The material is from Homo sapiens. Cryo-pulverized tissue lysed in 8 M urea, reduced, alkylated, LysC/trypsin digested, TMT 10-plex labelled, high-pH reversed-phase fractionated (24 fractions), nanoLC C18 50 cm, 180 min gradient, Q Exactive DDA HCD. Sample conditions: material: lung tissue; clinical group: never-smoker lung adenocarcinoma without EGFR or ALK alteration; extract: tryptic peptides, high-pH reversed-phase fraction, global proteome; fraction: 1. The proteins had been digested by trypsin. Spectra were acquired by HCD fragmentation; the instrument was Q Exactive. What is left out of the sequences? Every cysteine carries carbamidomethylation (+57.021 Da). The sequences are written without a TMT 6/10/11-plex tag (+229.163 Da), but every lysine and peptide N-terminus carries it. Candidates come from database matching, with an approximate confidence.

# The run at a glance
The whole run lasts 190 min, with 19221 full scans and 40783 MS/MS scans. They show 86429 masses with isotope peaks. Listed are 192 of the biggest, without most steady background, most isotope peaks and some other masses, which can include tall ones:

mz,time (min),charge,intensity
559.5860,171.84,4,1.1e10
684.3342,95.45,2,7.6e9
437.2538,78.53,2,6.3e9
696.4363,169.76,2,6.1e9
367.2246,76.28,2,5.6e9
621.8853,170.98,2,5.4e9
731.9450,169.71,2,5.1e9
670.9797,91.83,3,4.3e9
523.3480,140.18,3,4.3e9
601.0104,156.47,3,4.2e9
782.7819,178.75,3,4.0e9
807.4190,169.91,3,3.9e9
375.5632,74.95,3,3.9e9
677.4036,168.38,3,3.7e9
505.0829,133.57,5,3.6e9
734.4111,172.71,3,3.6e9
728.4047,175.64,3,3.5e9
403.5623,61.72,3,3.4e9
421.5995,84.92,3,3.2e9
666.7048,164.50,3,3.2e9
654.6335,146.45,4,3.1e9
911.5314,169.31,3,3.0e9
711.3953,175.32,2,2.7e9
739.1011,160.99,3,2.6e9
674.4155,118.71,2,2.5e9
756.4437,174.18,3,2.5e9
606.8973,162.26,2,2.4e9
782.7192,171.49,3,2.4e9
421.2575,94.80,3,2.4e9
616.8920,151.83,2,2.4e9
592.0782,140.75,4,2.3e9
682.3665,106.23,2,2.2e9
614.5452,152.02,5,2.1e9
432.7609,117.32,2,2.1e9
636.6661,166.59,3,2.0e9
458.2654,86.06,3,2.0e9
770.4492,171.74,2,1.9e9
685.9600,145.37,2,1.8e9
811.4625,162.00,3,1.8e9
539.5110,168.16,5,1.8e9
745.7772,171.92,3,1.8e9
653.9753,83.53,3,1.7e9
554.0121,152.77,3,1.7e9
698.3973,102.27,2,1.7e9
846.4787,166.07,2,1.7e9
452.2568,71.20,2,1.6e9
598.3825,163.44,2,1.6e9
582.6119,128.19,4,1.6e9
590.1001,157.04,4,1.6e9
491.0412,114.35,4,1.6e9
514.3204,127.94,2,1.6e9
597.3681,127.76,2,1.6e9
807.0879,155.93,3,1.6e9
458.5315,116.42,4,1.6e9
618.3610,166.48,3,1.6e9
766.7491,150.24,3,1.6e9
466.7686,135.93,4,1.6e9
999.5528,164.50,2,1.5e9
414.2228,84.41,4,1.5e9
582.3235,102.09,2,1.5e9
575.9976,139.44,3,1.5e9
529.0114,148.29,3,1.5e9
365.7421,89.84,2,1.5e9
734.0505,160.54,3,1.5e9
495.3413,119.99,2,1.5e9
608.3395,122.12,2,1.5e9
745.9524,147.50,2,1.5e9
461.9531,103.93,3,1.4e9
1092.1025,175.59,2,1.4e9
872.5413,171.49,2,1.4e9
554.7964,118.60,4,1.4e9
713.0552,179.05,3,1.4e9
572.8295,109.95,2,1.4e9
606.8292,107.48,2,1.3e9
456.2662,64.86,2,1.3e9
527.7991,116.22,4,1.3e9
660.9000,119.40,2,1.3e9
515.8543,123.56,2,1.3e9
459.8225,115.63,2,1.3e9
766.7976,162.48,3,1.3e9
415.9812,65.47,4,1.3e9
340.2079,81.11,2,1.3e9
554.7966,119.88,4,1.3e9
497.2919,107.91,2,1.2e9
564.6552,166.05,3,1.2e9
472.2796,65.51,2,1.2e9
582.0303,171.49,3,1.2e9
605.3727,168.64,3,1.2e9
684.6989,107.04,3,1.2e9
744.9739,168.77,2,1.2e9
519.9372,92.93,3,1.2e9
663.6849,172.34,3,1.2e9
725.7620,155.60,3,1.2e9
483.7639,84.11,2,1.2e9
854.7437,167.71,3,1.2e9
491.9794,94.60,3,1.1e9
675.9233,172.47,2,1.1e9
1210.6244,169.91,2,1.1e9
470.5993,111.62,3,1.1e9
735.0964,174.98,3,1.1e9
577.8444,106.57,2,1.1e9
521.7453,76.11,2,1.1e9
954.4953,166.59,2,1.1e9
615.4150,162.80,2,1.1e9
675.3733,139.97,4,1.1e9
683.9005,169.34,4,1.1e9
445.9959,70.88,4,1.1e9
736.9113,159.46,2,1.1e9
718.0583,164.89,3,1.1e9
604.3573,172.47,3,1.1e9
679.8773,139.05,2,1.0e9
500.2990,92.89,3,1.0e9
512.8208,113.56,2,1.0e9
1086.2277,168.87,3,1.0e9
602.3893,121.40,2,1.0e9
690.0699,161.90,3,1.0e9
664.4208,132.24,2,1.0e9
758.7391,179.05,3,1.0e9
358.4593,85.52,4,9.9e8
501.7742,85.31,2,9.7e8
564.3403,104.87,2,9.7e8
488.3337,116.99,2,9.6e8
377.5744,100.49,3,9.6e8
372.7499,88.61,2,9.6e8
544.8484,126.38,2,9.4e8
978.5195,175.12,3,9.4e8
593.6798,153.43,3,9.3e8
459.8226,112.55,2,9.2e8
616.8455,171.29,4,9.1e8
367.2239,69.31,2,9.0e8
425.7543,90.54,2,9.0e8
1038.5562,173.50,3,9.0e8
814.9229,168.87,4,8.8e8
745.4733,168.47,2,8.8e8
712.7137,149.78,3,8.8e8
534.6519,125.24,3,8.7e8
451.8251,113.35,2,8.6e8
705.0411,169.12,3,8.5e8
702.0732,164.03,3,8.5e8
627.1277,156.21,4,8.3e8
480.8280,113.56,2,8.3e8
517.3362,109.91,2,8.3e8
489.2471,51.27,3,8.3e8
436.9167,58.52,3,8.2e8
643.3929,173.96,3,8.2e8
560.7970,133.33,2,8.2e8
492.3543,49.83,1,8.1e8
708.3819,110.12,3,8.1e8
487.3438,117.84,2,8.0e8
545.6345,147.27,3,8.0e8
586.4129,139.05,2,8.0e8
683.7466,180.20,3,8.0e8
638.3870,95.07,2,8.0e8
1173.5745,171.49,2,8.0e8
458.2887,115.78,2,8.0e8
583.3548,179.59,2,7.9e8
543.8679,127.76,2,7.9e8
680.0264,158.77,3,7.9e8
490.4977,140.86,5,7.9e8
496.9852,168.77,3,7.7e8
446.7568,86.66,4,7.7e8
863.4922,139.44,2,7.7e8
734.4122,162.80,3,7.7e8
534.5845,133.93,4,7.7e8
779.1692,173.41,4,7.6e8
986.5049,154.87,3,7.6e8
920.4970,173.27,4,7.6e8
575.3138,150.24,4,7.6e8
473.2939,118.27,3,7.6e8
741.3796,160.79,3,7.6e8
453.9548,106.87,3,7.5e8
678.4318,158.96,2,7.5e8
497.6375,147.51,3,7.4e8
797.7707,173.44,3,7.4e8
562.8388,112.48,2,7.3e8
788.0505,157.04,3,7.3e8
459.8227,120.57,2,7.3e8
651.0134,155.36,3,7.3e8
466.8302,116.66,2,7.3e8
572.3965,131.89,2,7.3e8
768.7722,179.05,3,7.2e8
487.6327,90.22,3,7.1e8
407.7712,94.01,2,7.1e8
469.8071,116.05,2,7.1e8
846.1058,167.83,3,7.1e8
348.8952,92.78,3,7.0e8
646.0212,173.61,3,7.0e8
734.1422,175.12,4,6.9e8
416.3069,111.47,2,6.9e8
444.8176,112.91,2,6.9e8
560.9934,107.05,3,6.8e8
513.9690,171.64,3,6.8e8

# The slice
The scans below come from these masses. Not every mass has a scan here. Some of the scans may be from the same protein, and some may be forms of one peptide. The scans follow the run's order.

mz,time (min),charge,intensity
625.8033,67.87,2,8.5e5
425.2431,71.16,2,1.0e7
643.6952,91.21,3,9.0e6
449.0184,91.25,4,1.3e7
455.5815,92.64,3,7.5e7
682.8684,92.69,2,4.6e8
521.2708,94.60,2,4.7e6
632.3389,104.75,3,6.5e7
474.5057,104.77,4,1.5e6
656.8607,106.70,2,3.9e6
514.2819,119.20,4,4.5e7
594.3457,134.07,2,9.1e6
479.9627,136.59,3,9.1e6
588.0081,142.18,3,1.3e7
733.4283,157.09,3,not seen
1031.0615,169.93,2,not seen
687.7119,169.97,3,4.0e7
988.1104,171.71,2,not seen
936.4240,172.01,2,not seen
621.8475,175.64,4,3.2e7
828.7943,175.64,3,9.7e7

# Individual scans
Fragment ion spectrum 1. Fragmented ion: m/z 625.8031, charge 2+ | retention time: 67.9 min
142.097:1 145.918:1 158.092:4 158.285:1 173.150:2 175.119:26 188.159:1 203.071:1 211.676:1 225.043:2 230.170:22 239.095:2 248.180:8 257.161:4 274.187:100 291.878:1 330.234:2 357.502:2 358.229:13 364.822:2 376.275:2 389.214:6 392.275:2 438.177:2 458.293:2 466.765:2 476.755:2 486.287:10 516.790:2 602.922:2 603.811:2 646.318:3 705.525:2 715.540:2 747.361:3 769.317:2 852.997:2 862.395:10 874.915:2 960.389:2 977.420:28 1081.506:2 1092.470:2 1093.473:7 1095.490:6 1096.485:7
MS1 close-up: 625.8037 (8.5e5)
Matched peaks:
175.119	y1 +R
274.187	y2 +V
389.214	y3 +D
358.229	b1 +Q
486.287	b2 +Q
646.318	b3 +C
747.361	b4 +T
862.395	b5 +D
977.420	b6 +D
158.092	y1-NH3
257.161	y2-NH3
960.389	b6-NH3
330.234	a1
458.293	a2
230.170	tag ion
Shortlist:
#1 QQCTDDVR (secure)

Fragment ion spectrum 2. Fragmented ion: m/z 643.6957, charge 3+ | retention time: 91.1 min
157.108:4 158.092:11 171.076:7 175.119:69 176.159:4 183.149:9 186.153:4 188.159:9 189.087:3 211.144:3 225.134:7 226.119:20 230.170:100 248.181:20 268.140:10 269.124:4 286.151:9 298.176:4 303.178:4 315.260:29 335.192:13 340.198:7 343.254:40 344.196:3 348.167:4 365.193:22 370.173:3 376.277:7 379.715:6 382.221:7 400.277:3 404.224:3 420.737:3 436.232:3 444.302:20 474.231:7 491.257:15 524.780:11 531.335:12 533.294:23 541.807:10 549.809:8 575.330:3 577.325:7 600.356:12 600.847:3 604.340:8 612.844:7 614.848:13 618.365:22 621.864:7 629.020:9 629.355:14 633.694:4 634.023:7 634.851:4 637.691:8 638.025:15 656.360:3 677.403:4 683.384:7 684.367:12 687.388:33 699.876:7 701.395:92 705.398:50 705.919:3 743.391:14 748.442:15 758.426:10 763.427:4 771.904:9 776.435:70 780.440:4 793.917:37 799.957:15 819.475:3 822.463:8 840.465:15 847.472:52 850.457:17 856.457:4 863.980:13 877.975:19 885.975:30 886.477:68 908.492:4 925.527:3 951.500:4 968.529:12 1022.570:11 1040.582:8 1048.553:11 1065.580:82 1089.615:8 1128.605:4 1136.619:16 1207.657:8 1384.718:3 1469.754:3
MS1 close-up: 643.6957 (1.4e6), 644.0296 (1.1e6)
Matched peaks:
175.119	y1 +R
303.178	y2 +Q
404.224	y3 +T
491.257	y4 +S
604.340	y5 +I
701.395	y6 +P
541.807	y9^2+ +PQR
577.325	y10^2+ +A
612.844	y11^2+ +A
656.360	y12^2+ +S
699.876	y13^2+ +S
743.391	y14^2+ +S
793.917	y15^2+ +T
343.254	b1 +L
444.302	b2 +T
531.335	b3 +S
618.365	b4 +S
705.398	b5 +S
776.435	b6 +A
847.472	b7 +A
614.848	b10^2+ +PQR
763.427	b13^2+ +PIS
877.975	b15^2+ +TQ
157.108	y1-H2O
158.092	y1-NH3
286.151	y2-NH3
474.231	y4-NH3
683.384	y6-H2O
684.367	y6-NH3
840.465	y7-NH3
420.737	y7-NH3^2+
968.529	y8-NH3
1065.580	y9-NH3
533.294	y9-NH3^2+
1136.619	y10-NH3
1207.657	y11-NH3
600.356	b4-H2O
687.388	b5-H2O
758.426	b6-H2O
315.260	a1
677.403	a5
748.442	a6
819.475	a7
637.691	parent-H2O^3+
638.025	parent-NH3^3+
171.076	internal TS-H2O
183.149	internal PI-CO
189.087	internal TS
211.144	internal PI
226.119	internal PQ
298.176	internal PIS
382.221	internal PQR
230.170	tag ion
Shortlist:
#1 LTSSSAAPQRPISTQR (secure)

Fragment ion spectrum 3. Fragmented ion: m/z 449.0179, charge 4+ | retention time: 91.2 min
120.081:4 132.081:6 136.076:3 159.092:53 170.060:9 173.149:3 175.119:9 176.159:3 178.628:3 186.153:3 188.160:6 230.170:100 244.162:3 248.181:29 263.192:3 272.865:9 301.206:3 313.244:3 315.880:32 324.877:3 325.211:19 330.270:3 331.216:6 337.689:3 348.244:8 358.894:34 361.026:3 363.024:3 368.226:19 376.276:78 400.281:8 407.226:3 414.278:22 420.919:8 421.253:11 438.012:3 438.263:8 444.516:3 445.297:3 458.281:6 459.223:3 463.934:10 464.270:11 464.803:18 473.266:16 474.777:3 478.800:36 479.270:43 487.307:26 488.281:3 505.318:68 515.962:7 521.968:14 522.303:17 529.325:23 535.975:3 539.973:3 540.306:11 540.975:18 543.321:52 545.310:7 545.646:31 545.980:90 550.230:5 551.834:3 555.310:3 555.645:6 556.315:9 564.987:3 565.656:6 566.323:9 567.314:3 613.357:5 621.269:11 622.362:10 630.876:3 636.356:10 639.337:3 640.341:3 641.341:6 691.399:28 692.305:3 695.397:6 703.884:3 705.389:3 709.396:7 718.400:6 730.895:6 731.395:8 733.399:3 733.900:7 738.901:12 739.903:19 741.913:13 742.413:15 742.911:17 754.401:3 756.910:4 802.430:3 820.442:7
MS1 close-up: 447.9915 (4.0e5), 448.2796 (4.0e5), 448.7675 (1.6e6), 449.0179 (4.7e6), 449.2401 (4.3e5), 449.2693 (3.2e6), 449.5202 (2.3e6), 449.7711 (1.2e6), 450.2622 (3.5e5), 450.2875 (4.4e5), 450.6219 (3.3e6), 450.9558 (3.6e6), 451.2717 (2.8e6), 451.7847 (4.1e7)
Matched peaks:
376.276	y1 +K
505.318	y2 +E
691.399	y3 +W
820.442	y4 +E
488.281	y7^3+ +RKE
331.216	b1 +T
244.162	b2^2+ +R
325.211	b4^3+ +KE
551.834	b5^2+ +E
368.226	b5^3+
709.396	b7^2+ +WE
473.266	b7^3+
487.307	y2-H2O
337.689	y3-NH3^2+
802.430	y4-H2O
414.278	b3-NH3^2+
478.800	b4-NH3^2+
543.321	b5-NH3^2+
636.356	b6-NH3^2+
444.516	parent-H2O^4+
159.092	imm W
230.170	tag ion
Shortlist:
#1 TRKEEWEK (probable)

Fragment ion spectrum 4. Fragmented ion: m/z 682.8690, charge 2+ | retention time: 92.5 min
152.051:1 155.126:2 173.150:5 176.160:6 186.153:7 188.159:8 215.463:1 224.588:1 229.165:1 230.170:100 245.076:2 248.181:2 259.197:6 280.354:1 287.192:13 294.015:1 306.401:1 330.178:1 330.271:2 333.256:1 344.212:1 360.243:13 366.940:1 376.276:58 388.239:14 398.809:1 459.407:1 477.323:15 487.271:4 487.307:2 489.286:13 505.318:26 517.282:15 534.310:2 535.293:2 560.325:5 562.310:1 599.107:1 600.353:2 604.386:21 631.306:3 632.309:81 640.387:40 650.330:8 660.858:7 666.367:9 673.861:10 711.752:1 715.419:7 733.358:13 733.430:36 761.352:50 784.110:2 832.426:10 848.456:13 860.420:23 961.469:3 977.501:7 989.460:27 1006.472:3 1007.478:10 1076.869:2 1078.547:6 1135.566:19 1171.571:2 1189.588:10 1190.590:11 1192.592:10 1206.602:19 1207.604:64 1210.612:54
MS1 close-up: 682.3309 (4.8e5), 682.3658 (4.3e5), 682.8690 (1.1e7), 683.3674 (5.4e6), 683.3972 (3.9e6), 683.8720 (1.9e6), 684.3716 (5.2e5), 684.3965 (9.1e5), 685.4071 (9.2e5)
Matched peaks:
376.276	y1 +K
505.318	y2 +E
604.386	y3 +V
733.430	y4 +E
848.456	y5 +D
977.501	y6 +E
1078.547	y7 +T
287.192	b1 +G
388.239	b2 +T
517.282	b3 +E
632.309	b4 +D
761.352	b5 +E
860.420	b6 +V
989.460	b7 +E
487.307	y2-H2O
715.419	y4-H2O
259.197	a1
360.243	a2
489.286	a3
733.358	a5
832.426	a6
961.469	a7
673.861	parent-H2O^2+
245.076	internal ED
230.170	tag ion
Shortlist:
#1 GTEDEVEK (secure)

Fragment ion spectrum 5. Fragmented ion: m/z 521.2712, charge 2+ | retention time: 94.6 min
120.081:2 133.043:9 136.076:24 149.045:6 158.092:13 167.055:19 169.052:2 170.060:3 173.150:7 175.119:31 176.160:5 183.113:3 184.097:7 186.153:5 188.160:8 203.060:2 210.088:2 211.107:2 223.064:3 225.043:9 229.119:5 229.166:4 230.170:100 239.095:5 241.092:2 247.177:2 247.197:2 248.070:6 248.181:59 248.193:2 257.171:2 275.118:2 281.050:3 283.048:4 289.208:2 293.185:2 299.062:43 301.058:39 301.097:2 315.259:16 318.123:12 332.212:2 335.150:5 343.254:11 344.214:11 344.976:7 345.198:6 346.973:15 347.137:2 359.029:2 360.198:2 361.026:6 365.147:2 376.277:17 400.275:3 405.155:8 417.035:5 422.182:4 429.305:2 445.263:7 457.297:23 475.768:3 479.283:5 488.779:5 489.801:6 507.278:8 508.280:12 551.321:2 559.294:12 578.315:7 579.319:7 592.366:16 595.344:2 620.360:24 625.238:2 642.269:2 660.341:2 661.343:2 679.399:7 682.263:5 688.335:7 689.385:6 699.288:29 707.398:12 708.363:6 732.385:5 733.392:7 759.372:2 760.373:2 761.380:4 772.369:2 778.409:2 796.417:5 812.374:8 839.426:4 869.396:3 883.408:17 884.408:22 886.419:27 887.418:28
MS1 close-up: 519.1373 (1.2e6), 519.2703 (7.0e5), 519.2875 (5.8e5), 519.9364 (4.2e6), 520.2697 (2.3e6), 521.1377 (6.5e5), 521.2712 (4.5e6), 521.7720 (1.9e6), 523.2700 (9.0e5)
Matched peaks:
175.119	y1 +R
335.150	y2 +C
422.182	y3 +S
642.269	y5 +GY
699.288	y6 +G
343.254	b1 +I
400.275	b2 +G
457.297	b3 +G
620.360	b4 +Y
707.398	b5 +S
158.092	y1-NH3
318.123	y2-NH3
405.155	y3-NH3
625.238	y5-NH3
682.263	y6-NH3
689.385	b5-H2O
315.259	a1
429.305	a3
592.366	a4
679.399	a5
365.147	internal GGYS
133.043	imm C(cam)
136.076	imm Y
230.170	tag ion
Shortlist:
#1 IGGYSCR (secure)

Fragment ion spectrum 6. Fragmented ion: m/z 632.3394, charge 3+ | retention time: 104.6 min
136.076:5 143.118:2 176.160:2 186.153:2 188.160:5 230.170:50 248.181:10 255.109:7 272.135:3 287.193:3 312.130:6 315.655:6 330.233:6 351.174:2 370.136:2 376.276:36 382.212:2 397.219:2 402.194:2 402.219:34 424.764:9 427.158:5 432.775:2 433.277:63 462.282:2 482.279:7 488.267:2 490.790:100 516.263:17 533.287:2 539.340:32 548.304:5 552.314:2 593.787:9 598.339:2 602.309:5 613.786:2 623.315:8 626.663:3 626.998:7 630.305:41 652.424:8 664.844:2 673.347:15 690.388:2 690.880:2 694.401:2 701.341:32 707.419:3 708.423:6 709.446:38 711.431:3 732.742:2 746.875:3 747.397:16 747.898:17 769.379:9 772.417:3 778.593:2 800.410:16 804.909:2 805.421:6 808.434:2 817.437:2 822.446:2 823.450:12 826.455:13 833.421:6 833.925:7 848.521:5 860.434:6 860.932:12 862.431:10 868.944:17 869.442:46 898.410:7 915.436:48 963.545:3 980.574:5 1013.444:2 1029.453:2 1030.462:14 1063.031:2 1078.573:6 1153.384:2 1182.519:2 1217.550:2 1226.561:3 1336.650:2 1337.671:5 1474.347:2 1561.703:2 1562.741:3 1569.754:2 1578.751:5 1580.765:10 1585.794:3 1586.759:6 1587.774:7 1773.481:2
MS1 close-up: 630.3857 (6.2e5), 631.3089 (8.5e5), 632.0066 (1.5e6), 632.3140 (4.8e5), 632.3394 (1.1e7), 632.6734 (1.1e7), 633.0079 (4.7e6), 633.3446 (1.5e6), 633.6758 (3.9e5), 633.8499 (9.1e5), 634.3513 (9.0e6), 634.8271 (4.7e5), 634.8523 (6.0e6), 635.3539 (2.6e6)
Matched peaks:
376.276	y1 +K
539.340	y2 +Y
652.424	y3 +L
709.446	y4 +G
433.277	y5^2+ +R
980.574	y6 +D
490.790	y6^2+
548.304	y7^2+ +D
747.397	y11^2+
804.909	y12^2+ +D
287.193	b1 +G
402.219	b2 +D
516.263	b3 +N
630.305	b4 +N
701.341	b5 +A
800.410	b6 +V
915.436	b7 +D
1030.462	b8 +D
593.787	b9^2+ +R
848.521	y5-NH3
424.764	y5-NH3^2+
963.545	y6-NH3
482.279	y6-NH3^2+
1078.573	y7-NH3
898.410	b7-NH3
1013.444	b8-NH3
1226.561	b10-NH3
613.786	b10-NH3^2+
488.267	a3
602.309	a4
673.347	a5
772.417	a6
626.663	parent-NH3^3+
272.135	internal DR
136.076	imm Y
230.170	tag ion
747.898	y11^2+ isotope
Shortlist:
#1 GDNNAVDDRGLYK (secure)

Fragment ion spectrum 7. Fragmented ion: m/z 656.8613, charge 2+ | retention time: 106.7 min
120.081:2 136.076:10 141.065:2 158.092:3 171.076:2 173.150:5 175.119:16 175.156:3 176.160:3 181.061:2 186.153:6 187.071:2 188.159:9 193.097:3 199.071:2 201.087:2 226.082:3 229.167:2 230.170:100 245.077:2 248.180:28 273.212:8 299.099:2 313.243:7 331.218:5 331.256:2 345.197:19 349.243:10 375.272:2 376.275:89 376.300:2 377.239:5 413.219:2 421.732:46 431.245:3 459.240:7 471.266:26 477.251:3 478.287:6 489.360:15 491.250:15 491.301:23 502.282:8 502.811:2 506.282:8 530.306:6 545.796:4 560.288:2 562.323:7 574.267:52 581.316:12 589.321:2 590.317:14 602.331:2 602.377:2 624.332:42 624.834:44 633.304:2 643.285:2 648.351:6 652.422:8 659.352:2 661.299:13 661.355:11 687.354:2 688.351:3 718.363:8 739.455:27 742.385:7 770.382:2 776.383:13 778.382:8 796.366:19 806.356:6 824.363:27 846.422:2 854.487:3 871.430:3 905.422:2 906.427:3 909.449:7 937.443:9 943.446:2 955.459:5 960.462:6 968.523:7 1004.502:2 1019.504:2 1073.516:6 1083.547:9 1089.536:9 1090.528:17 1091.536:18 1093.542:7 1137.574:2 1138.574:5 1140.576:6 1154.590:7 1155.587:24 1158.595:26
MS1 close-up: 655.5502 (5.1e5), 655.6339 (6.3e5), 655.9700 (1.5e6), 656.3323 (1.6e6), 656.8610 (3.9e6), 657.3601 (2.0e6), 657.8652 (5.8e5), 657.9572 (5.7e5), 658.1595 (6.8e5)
Matched peaks:
376.275	y1 +K
489.360	y2 +I
652.422	y3 +Y
739.455	y4 +S
854.487	y5 +D
968.523	y6 +N
345.197	b1 +D
459.240	b2 +N
574.267	b3 +D
661.299	b4 +S
824.363	b5 +Y
937.443	b6 +I
643.285	b4-H2O
806.356	b5-H2O
431.245	a2
633.304	a4
796.366	a5
909.449	a6
648.351	parent-NH3^2+
136.076	imm Y
230.170	tag ion
Shortlist:
#1 DNDSYIK (secure)

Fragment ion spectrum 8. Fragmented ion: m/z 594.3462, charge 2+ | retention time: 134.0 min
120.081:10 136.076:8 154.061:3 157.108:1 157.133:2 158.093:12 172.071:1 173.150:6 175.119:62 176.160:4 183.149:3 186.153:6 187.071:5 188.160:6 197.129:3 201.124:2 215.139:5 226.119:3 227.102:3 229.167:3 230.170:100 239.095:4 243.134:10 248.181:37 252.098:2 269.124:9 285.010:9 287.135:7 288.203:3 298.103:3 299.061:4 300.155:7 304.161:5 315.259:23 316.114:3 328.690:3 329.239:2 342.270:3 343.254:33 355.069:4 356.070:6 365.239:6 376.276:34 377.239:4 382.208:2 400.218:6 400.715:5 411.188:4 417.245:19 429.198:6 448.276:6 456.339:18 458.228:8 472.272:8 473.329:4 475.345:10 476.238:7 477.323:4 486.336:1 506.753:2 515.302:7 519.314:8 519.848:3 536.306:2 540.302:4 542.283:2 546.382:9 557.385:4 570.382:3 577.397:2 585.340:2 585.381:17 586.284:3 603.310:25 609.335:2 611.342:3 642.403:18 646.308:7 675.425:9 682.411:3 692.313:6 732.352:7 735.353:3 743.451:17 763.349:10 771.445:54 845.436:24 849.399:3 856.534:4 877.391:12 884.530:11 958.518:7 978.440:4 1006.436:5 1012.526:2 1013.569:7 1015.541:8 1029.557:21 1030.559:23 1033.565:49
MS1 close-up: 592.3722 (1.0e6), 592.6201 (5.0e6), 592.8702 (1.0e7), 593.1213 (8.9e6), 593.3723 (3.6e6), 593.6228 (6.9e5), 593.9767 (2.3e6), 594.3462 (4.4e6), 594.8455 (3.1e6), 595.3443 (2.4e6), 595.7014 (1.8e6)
Matched peaks:
175.119	y1 +R
304.161	y2 +E
417.245	y3 +L
603.310	y5 +GE
732.352	y6 +E
845.436	y7 +L
343.254	b1 +I
456.339	b2 +L
585.381	b3 +E
642.403	b4 +G
771.445	b5 +E
884.530	b6 +L
1013.569	b7 +E
157.108	y1-H2O
158.093	y1-NH3
287.135	y2-NH3
400.218	y3-NH3
586.284	y5-NH3
315.259	a1
557.385	a3
743.451	a5
856.534	a6
585.340	parent-H2O^2+
298.103	internal EGE-H2O
300.155	internal LEG
316.114	internal EGE
429.198	internal LEGE
230.170	tag ion
Shortlist:
#1 ILEGELER (secure)

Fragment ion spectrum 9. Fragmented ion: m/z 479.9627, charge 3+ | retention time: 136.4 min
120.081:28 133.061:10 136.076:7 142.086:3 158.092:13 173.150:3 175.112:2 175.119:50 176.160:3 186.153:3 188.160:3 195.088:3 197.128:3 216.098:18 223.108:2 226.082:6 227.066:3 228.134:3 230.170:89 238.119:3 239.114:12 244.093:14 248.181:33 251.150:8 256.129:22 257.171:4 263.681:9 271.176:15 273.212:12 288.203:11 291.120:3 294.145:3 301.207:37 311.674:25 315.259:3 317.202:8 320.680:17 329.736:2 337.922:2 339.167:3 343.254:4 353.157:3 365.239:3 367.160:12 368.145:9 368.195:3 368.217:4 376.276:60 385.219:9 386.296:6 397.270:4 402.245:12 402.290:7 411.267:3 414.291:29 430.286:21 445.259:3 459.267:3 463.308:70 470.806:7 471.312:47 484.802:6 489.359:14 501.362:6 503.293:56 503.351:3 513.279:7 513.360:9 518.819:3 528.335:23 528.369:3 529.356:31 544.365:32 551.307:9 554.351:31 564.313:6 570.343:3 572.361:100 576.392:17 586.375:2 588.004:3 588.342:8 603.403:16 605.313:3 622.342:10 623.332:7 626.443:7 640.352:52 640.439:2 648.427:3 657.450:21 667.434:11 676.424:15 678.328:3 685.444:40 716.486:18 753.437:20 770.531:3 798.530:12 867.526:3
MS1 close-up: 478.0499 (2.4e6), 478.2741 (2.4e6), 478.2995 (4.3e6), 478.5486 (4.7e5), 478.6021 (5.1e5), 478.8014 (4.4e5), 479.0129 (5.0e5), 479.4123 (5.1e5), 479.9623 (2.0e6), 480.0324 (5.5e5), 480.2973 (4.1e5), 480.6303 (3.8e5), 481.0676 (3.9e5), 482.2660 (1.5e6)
Matched peaks:
175.119	y1 +R
288.203	y2 +L
402.245	y3 +N
503.293	y4 +T
640.352	y5 +H
320.680	y5^2+
753.437	y6 +L
301.207	b1 +A
414.291	b2 +L
471.312	b3 +G
572.361	b4 +T
685.444	b5 +L
798.530	b6 +L
518.819	b8^2+ +HT
158.092	y1-NH3
271.176	y2-NH3
385.219	y3-NH3
622.342	y5-H2O
623.332	y5-NH3
311.674	y5-H2O^2+
368.217	y6-H2O^2+
554.351	b4-H2O
667.434	b5-H2O
273.212	a1
386.296	a2
544.365	a4
657.450	a5
770.531	a6
216.098	internal TN
228.134	internal NL
239.114	internal HT
251.150	internal LH
353.157	internal HTN
230.170	tag ion
Shortlist:
#1 ALGTLLHTNLR (secure)

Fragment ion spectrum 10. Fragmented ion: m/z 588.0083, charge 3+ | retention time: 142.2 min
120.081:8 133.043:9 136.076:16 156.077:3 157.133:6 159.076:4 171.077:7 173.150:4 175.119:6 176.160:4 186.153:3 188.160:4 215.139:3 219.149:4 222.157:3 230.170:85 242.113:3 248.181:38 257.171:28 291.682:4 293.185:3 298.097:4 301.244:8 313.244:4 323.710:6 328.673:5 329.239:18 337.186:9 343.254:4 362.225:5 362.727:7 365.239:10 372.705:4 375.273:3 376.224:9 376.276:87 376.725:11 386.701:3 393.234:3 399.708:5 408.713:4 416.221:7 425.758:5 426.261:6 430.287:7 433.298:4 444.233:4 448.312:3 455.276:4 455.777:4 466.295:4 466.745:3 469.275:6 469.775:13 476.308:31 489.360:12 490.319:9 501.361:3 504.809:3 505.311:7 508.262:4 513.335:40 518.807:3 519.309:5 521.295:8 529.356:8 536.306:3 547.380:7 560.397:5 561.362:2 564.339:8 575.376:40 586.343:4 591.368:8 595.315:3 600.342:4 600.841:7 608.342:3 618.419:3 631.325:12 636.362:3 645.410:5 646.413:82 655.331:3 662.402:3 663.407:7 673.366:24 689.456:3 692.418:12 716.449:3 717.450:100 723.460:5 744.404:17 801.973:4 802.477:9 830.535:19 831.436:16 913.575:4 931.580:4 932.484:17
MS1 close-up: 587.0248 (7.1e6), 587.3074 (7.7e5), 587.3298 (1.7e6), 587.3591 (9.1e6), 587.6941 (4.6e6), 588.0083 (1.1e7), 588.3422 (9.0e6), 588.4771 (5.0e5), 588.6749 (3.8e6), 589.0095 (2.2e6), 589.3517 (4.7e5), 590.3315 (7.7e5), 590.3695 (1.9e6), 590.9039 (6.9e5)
Matched peaks:
376.276	y1 +K
513.335	y2 +H
257.171	y2^2+
673.366	y3 +C
337.186	y3^2+
744.404	y4 +A
372.705	y4^2+
831.436	y5 +S
416.221	y5^2+
932.484	y6 +T
466.745	y6^2+
329.239	b1 +V
476.308	b2 +F
575.376	b3 +V
646.413	b4 +A
717.450	b5 +A
830.535	b6 +I
931.580	b7 +T
328.673	y3-NH3^2+
913.575	b7-H2O
301.244	a1
448.312	a2
547.380	a3
618.419	a4
689.456	a5
159.076	internal SA
215.139	internal IT
298.097	internal CH
120.081	imm F
133.043	imm C(cam)
230.170	tag ion
Shortlist:
#1 VFVAAITSACHK (secure)

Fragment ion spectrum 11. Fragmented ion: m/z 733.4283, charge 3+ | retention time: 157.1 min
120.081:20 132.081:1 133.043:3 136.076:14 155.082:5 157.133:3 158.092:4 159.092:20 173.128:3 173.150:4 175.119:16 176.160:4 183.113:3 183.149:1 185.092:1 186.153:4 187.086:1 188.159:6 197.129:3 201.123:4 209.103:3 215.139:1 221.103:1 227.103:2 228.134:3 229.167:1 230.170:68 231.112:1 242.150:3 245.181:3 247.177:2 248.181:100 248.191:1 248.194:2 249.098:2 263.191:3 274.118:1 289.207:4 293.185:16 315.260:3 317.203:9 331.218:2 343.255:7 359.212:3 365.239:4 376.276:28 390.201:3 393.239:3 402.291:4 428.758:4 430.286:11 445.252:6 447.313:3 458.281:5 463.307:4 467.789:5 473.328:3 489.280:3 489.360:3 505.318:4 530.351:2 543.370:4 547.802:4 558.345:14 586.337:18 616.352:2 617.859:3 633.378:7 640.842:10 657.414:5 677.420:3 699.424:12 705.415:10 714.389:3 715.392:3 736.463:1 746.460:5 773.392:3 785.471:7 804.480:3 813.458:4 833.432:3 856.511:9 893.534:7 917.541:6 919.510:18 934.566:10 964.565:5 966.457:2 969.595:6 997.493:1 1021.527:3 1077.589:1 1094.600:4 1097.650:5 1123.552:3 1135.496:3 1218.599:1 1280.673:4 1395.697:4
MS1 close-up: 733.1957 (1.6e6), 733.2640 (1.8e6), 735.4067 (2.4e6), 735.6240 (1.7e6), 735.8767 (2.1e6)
Matched peaks:
376.276	y1 +K
505.318	y2 +E
633.378	y3 +Q
746.460	y4 +I
893.534	y5 +F
964.565	y6 +A
343.255	b1 +I
430.286	b2 +S
543.370	b3 +I
657.414	b4 +N
785.471	b5 +Q
856.511	b6 +A
969.595	b7 +L
1097.650	b8 +Q
617.859	b9^2+ +H
616.352	y3-NH3
919.510	y14-H2O^2+
315.260	a1
402.291	a2
120.081	imm F
230.170	tag ion
Shortlist:
#1 ISINQALQHAFIQEK (secure)

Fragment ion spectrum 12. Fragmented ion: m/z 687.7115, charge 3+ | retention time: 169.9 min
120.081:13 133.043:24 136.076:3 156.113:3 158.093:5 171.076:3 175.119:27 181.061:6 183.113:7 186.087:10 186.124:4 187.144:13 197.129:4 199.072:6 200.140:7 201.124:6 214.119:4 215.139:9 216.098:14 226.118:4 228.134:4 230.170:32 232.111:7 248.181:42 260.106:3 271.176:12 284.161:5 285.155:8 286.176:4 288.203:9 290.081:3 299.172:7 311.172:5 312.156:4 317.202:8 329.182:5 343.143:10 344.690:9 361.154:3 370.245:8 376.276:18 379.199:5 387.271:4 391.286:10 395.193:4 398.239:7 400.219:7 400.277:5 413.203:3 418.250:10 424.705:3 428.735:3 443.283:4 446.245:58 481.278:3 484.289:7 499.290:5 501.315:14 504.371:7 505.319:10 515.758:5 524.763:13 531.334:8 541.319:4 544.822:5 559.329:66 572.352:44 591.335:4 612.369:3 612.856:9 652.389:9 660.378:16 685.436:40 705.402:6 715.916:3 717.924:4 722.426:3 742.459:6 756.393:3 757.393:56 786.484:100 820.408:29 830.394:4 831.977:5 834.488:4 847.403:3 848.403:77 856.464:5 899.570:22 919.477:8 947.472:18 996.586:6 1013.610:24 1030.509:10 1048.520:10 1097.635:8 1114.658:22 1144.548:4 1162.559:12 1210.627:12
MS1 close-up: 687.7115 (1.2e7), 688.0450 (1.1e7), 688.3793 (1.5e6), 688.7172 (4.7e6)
Matched peaks:
175.119	y1 +R
288.203	y2 +I
387.271	y3 +V
501.315	y4 +N
572.352	y5 +A
685.436	y6 +L
786.484	y7 +T
899.570	y8 +I
1013.610	y9 +N
1114.658	y10 +T
317.202	b1 +S
446.245	b2 +E
559.329	b3 +L
848.403	b5 +EC
947.472	b6 +V
1048.520	b7 +T
1162.559	b8 +N
158.093	y1-NH3
271.176	y2-NH3
370.245	y3-NH3
484.289	y4-NH3
996.586	y9-NH3
1097.635	y10-NH3
541.319	b3-H2O
830.394	b5-H2O
1030.509	b7-H2O
1144.548	b8-H2O
418.250	a2
531.334	a3
820.408	a5
919.477	a6
183.113	internal VT-H2O
186.087	internal AN
186.124	internal NV-CO
187.144	internal IT-CO
197.129	internal IT-H2O
200.140	internal NI-CO
201.124	internal VT
214.119	internal NV
215.139	internal IT
216.098	internal TN
228.134	internal NI
232.111	internal CV-CO
260.106	internal CV
285.155	internal ANV
286.176	internal TLA
290.081	internal EC
299.172	internal LAN
311.172	internal TNI-H2O
329.182	internal TNI
343.143	internal CVT-H2O
361.154	internal CVT
398.239	internal LANV
400.219	internal TLAN
133.043	imm C(cam)
230.170	tag ion
Shortlist:
#1 SELECVTNITLANVIR (secure)

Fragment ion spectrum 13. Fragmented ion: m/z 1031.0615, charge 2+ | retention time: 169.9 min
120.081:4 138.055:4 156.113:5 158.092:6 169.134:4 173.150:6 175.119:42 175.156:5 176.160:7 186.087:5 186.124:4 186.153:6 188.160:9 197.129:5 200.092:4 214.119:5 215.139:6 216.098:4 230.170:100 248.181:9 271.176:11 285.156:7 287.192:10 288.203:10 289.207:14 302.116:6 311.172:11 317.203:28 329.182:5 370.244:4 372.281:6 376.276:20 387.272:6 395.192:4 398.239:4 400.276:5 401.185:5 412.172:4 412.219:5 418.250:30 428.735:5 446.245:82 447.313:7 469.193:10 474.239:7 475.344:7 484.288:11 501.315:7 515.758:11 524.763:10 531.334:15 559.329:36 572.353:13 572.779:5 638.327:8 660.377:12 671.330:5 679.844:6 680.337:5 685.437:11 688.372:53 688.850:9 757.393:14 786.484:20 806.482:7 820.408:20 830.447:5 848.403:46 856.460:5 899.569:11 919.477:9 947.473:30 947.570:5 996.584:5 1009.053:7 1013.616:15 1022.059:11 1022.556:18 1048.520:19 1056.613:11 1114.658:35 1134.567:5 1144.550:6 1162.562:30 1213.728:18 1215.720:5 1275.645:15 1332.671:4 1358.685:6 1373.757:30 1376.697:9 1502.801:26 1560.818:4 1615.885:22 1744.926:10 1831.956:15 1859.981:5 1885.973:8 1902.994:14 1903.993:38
Same neutral mass as scan 12, in a different charge state and at about the same time. Recurring here: that scan's y3, y4, y5, y6, y7, y8, y9 and y10.
Matched peaks:
175.119	y1 +R
288.203	y2 +I
387.272	y3 +V
501.315	y4 +N
572.353	y5 +A
685.437	y6 +L
786.484	y7 +T
899.569	y8 +I
1013.616	y9 +N
1114.658	y10 +T
1213.728	y11 +V
1373.757	y12 +C
1502.801	y13 +E
1615.885	y14 +L
1744.926	y15 +E
317.203	b1 +S
446.245	b2 +E
559.329	b3 +L
688.372	b4 +E
848.403	b5 +C
947.473	b6 +V
1048.520	b7 +T
1162.562	b8 +N
1275.645	b9 +I
1376.697	b10 +T
1560.818	b12 +LA
158.092	y1-NH3
271.176	y2-NH3
370.244	y3-NH3
484.288	y4-NH3
996.584	y9-NH3
1144.550	b8-H2O
1358.685	b10-H2O
289.207	a1
418.250	a2
531.334	a3
660.377	a4
820.408	a5
919.477	a6
1134.567	a8
1022.059	parent-H2O^2+
1022.556	parent-NH3^2+
186.087	internal AN
186.124	internal NV-CO
197.129	internal IT-H2O
214.119	internal NV
215.139	internal IT
216.098	internal TN
285.156	internal ANV
311.172	internal TNI-H2O
329.182	internal TNI
398.239	internal LANV
230.170	tag ion
Shortlist:
#1 SELECVTNITLANVIR (secure)

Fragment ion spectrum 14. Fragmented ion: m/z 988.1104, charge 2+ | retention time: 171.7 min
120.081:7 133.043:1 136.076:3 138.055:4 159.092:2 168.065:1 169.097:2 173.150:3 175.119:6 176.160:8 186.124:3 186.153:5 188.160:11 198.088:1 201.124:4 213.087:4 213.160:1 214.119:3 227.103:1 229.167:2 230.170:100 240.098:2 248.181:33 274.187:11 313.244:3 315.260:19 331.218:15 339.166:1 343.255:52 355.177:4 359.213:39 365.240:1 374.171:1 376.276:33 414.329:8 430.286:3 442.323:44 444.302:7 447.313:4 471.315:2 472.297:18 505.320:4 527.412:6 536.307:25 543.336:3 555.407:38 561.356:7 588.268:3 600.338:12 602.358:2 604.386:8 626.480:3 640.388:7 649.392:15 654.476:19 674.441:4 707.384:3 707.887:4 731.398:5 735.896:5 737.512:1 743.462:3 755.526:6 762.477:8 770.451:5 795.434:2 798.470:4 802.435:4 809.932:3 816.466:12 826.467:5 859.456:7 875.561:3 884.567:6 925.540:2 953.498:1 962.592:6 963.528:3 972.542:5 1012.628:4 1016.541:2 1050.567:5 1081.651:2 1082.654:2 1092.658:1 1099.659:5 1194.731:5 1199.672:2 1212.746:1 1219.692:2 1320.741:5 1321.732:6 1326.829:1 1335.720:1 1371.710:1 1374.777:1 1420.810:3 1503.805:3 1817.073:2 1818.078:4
Matched peaks:
376.276	y1 +K
536.307	y2 +C
649.392	y3 +I
762.477	y4 +L
875.561	y5 +L
962.592	y6 +S
1219.692	y8 +EQ
1320.741	y9 +T
343.255	b1 +L
442.323	b2 +V
555.407	b3 +L
654.476	b4 +V
755.526	b5 +T
884.567	b6 +E
1012.628	b7 +Q
1099.659	b8 +S
1212.746	b9 +L
737.512	b5-H2O
1081.651	b8-H2O
1194.731	b9-H2O
315.260	a1
414.329	a2
527.412	a3
626.480	a4
133.043	imm C(cam)
230.170	tag ion
1082.654	b8-H2O isotope
Shortlist:
#1 LVLVTEQSLLICK at M+1 (secure)

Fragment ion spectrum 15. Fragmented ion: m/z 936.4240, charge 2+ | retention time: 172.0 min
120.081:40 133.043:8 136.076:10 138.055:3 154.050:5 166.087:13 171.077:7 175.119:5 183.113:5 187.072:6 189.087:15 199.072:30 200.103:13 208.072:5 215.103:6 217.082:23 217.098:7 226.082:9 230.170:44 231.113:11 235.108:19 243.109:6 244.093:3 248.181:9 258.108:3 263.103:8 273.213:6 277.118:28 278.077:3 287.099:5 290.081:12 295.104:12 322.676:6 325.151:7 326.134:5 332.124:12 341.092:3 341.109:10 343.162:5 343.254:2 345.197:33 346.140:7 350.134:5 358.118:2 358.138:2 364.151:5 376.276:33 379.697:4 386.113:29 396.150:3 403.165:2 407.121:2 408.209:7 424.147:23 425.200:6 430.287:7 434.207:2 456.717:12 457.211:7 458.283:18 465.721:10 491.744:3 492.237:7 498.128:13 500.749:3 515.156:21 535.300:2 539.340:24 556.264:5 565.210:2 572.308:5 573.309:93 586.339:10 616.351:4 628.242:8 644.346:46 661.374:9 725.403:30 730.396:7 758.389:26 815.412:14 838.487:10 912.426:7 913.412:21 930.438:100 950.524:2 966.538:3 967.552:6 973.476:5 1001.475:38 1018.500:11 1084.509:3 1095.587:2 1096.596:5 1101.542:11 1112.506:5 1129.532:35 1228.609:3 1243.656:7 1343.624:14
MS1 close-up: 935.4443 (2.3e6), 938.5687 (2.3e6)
Matched peaks:
166.087	y1 +F
345.197	b1 +D
458.283	b2 +L
573.309	b3 +D
644.346	b4 +A
758.389	b5 +N
815.412	b6 +G
930.438	b7 +D
1001.475	b8 +A
1129.532	b9 +Q
1228.609	b10 +V
1343.624	b11 +D
277.118	y2-H2O
364.151	y3-H2O
912.426	b7-H2O
913.412	b7-NH3
1112.506	b9-NH3
430.287	a2
616.351	a4
730.396	a5
973.476	a8
1101.542	a9
187.072	internal DA
189.087	internal SE-CO
199.072	internal SE-H2O
200.103	internal AQ
215.103	internal VD
217.082	internal SE
217.098	internal FS-H2O
235.108	internal FS
243.109	internal ANG
244.093	internal GDA
263.103	internal DF
287.099	internal NGD
332.124	internal DFS-H2O
343.162	internal QVD
350.134	internal DFS
358.138	internal DANG
120.081	imm F
230.170	tag ion
Shortlist:
#1 DLDANGDAQVDFSEF (secure)

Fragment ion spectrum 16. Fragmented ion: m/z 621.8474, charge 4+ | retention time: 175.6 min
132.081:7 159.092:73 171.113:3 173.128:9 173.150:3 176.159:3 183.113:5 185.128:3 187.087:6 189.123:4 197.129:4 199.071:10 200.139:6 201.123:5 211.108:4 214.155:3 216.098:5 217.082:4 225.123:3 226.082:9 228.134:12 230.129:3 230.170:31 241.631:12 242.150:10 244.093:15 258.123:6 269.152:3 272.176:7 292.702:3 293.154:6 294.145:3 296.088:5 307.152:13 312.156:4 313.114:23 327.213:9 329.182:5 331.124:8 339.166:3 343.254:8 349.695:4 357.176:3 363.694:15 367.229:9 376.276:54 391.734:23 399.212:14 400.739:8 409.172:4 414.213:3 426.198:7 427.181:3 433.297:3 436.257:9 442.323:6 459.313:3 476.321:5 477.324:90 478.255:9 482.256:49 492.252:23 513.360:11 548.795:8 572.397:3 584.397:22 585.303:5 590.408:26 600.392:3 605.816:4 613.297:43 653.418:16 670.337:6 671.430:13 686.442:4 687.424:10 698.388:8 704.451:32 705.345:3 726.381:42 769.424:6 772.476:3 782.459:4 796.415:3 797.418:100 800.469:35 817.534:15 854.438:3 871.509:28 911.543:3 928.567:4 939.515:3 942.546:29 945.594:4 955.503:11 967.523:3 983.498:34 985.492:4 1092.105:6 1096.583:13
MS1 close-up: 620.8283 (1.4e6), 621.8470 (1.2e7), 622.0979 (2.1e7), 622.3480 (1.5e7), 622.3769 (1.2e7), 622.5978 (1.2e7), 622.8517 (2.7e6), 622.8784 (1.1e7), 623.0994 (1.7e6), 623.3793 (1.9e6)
Matched peaks:
376.276	y1 +K
477.324	y2 +T
590.408	y3 +L
704.451	y4 +N
817.534	y5 +L
945.594	y6 +Q
367.229	b1 +H
482.256	b2 +D
241.631	b2^2+
613.297	b3 +M
307.152	b3^2+
726.381	b4 +L
363.694	b4^2+
797.418	b5 +A
399.212	b5^2+
983.498	b6 +W
492.252	b6^2+
1096.583	b7 +I
548.795	b7^2+
605.816	b8^2+ +N
670.337	b9^2+ +E
459.313	y2-H2O
572.397	y3-H2O
686.442	y4-H2O
687.424	y4-NH3
928.567	y6-NH3
705.345	b10-NH3^2+
585.303	a3
698.388	a4
769.424	a5
955.503	a6
173.128	internal SL-CO
183.113	internal SL-H2O
185.128	internal LA
199.071	internal ES-H2O
200.139	internal IN-CO
201.123	internal SL
214.155	internal LQ-CO
216.098	internal NE-CO
217.082	internal ES
226.082	internal NE-H2O
228.134	internal IN
230.129	internal AW-CO
242.150	internal LQ
244.093	internal NE
258.123	internal AW
313.114	internal NES-H2O
329.182	internal SLQ
331.124	internal NES
339.166	internal INE-H2O
357.176	internal INE
414.213	internal WIN
159.092	imm W
230.170	tag ion
Shortlist:
#1 HDMLAWINESLQLNLTK (secure)

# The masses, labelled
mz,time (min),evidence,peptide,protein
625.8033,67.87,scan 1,QQCTDDVR,COTL1
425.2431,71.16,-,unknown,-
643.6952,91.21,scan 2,LTSSSAAPQRPISTQR,MAPRE1
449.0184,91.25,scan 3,TRKEEWEK,WASF2
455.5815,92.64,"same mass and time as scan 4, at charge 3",GTEDEVEK,TPM2
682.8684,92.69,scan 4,GTEDEVEK,TPM2
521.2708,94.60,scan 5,IGGYSCR,NOTCH2
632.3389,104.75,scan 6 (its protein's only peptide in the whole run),GDNNAVDDRGLYK,SEC11A (or a close relative) (rests on one peptide)
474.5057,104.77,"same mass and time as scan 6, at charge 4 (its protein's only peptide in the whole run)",GDNNAVDDRGLYK,SEC11A (or a close relative) (rests on one peptide)
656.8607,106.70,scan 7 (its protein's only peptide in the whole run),DNDSYIK,USP16 (rests on one peptide)
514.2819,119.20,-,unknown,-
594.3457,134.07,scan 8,ILEGELER,TPM2 (or a close relative)
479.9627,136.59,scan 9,ALGTLLHTNLR,NOTCH2
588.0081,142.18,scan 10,VFVAAITSACHK,S100P
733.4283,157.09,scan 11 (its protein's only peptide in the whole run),ISINQALQHAFIQEK,PRP4K (rests on one peptide)
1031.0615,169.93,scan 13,SELECVTNITLANVIR,WASF2
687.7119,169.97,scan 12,SELECVTNITLANVIR,WASF2
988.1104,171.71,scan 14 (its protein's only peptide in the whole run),LVLVTEQSLLICK at M+1,TPRG1L (rests on one peptide)
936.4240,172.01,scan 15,DLDANGDAQVDFSEF,S100P
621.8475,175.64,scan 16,HDMLAWINESLQLNLTK,MAPRE1
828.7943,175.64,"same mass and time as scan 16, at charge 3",HDMLAWINESLQLNLTK,MAPRE1

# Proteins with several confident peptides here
- Scans 2 and 16: 2 peptides of Microtubule-associated protein RP/EB family member 1 (MAPRE1, Q15691). These scans cover residues 18-34 and 153-168 of its 268 residues.
- Scans 3, 12 and 13: 2 peptides of Actin-binding protein WASF2 (WASF2, Q9Y6W5). These scans cover residues 23-38 and 198-205 of its 498 residues.
- Scans 4 and 8: 2 peptides of Tropomyosin beta chain (TPM2, P07951). These scans cover residues 52-59 and 171-178 of its 284 residues. 1 of the peptides could also come from a close relative.
- Scans 5 and 9: 2 peptides of Neurogenic locus notch homolog protein 2 (NOTCH2, Q04721). These scans cover residues 1245-1251 and 1568-1578 of its 2471 residues.
- Scans 10 and 15: 2 peptides of Protein S100-P (S100P, P25815). These scans cover residues 60-74 and 76-87 of its 95 residues.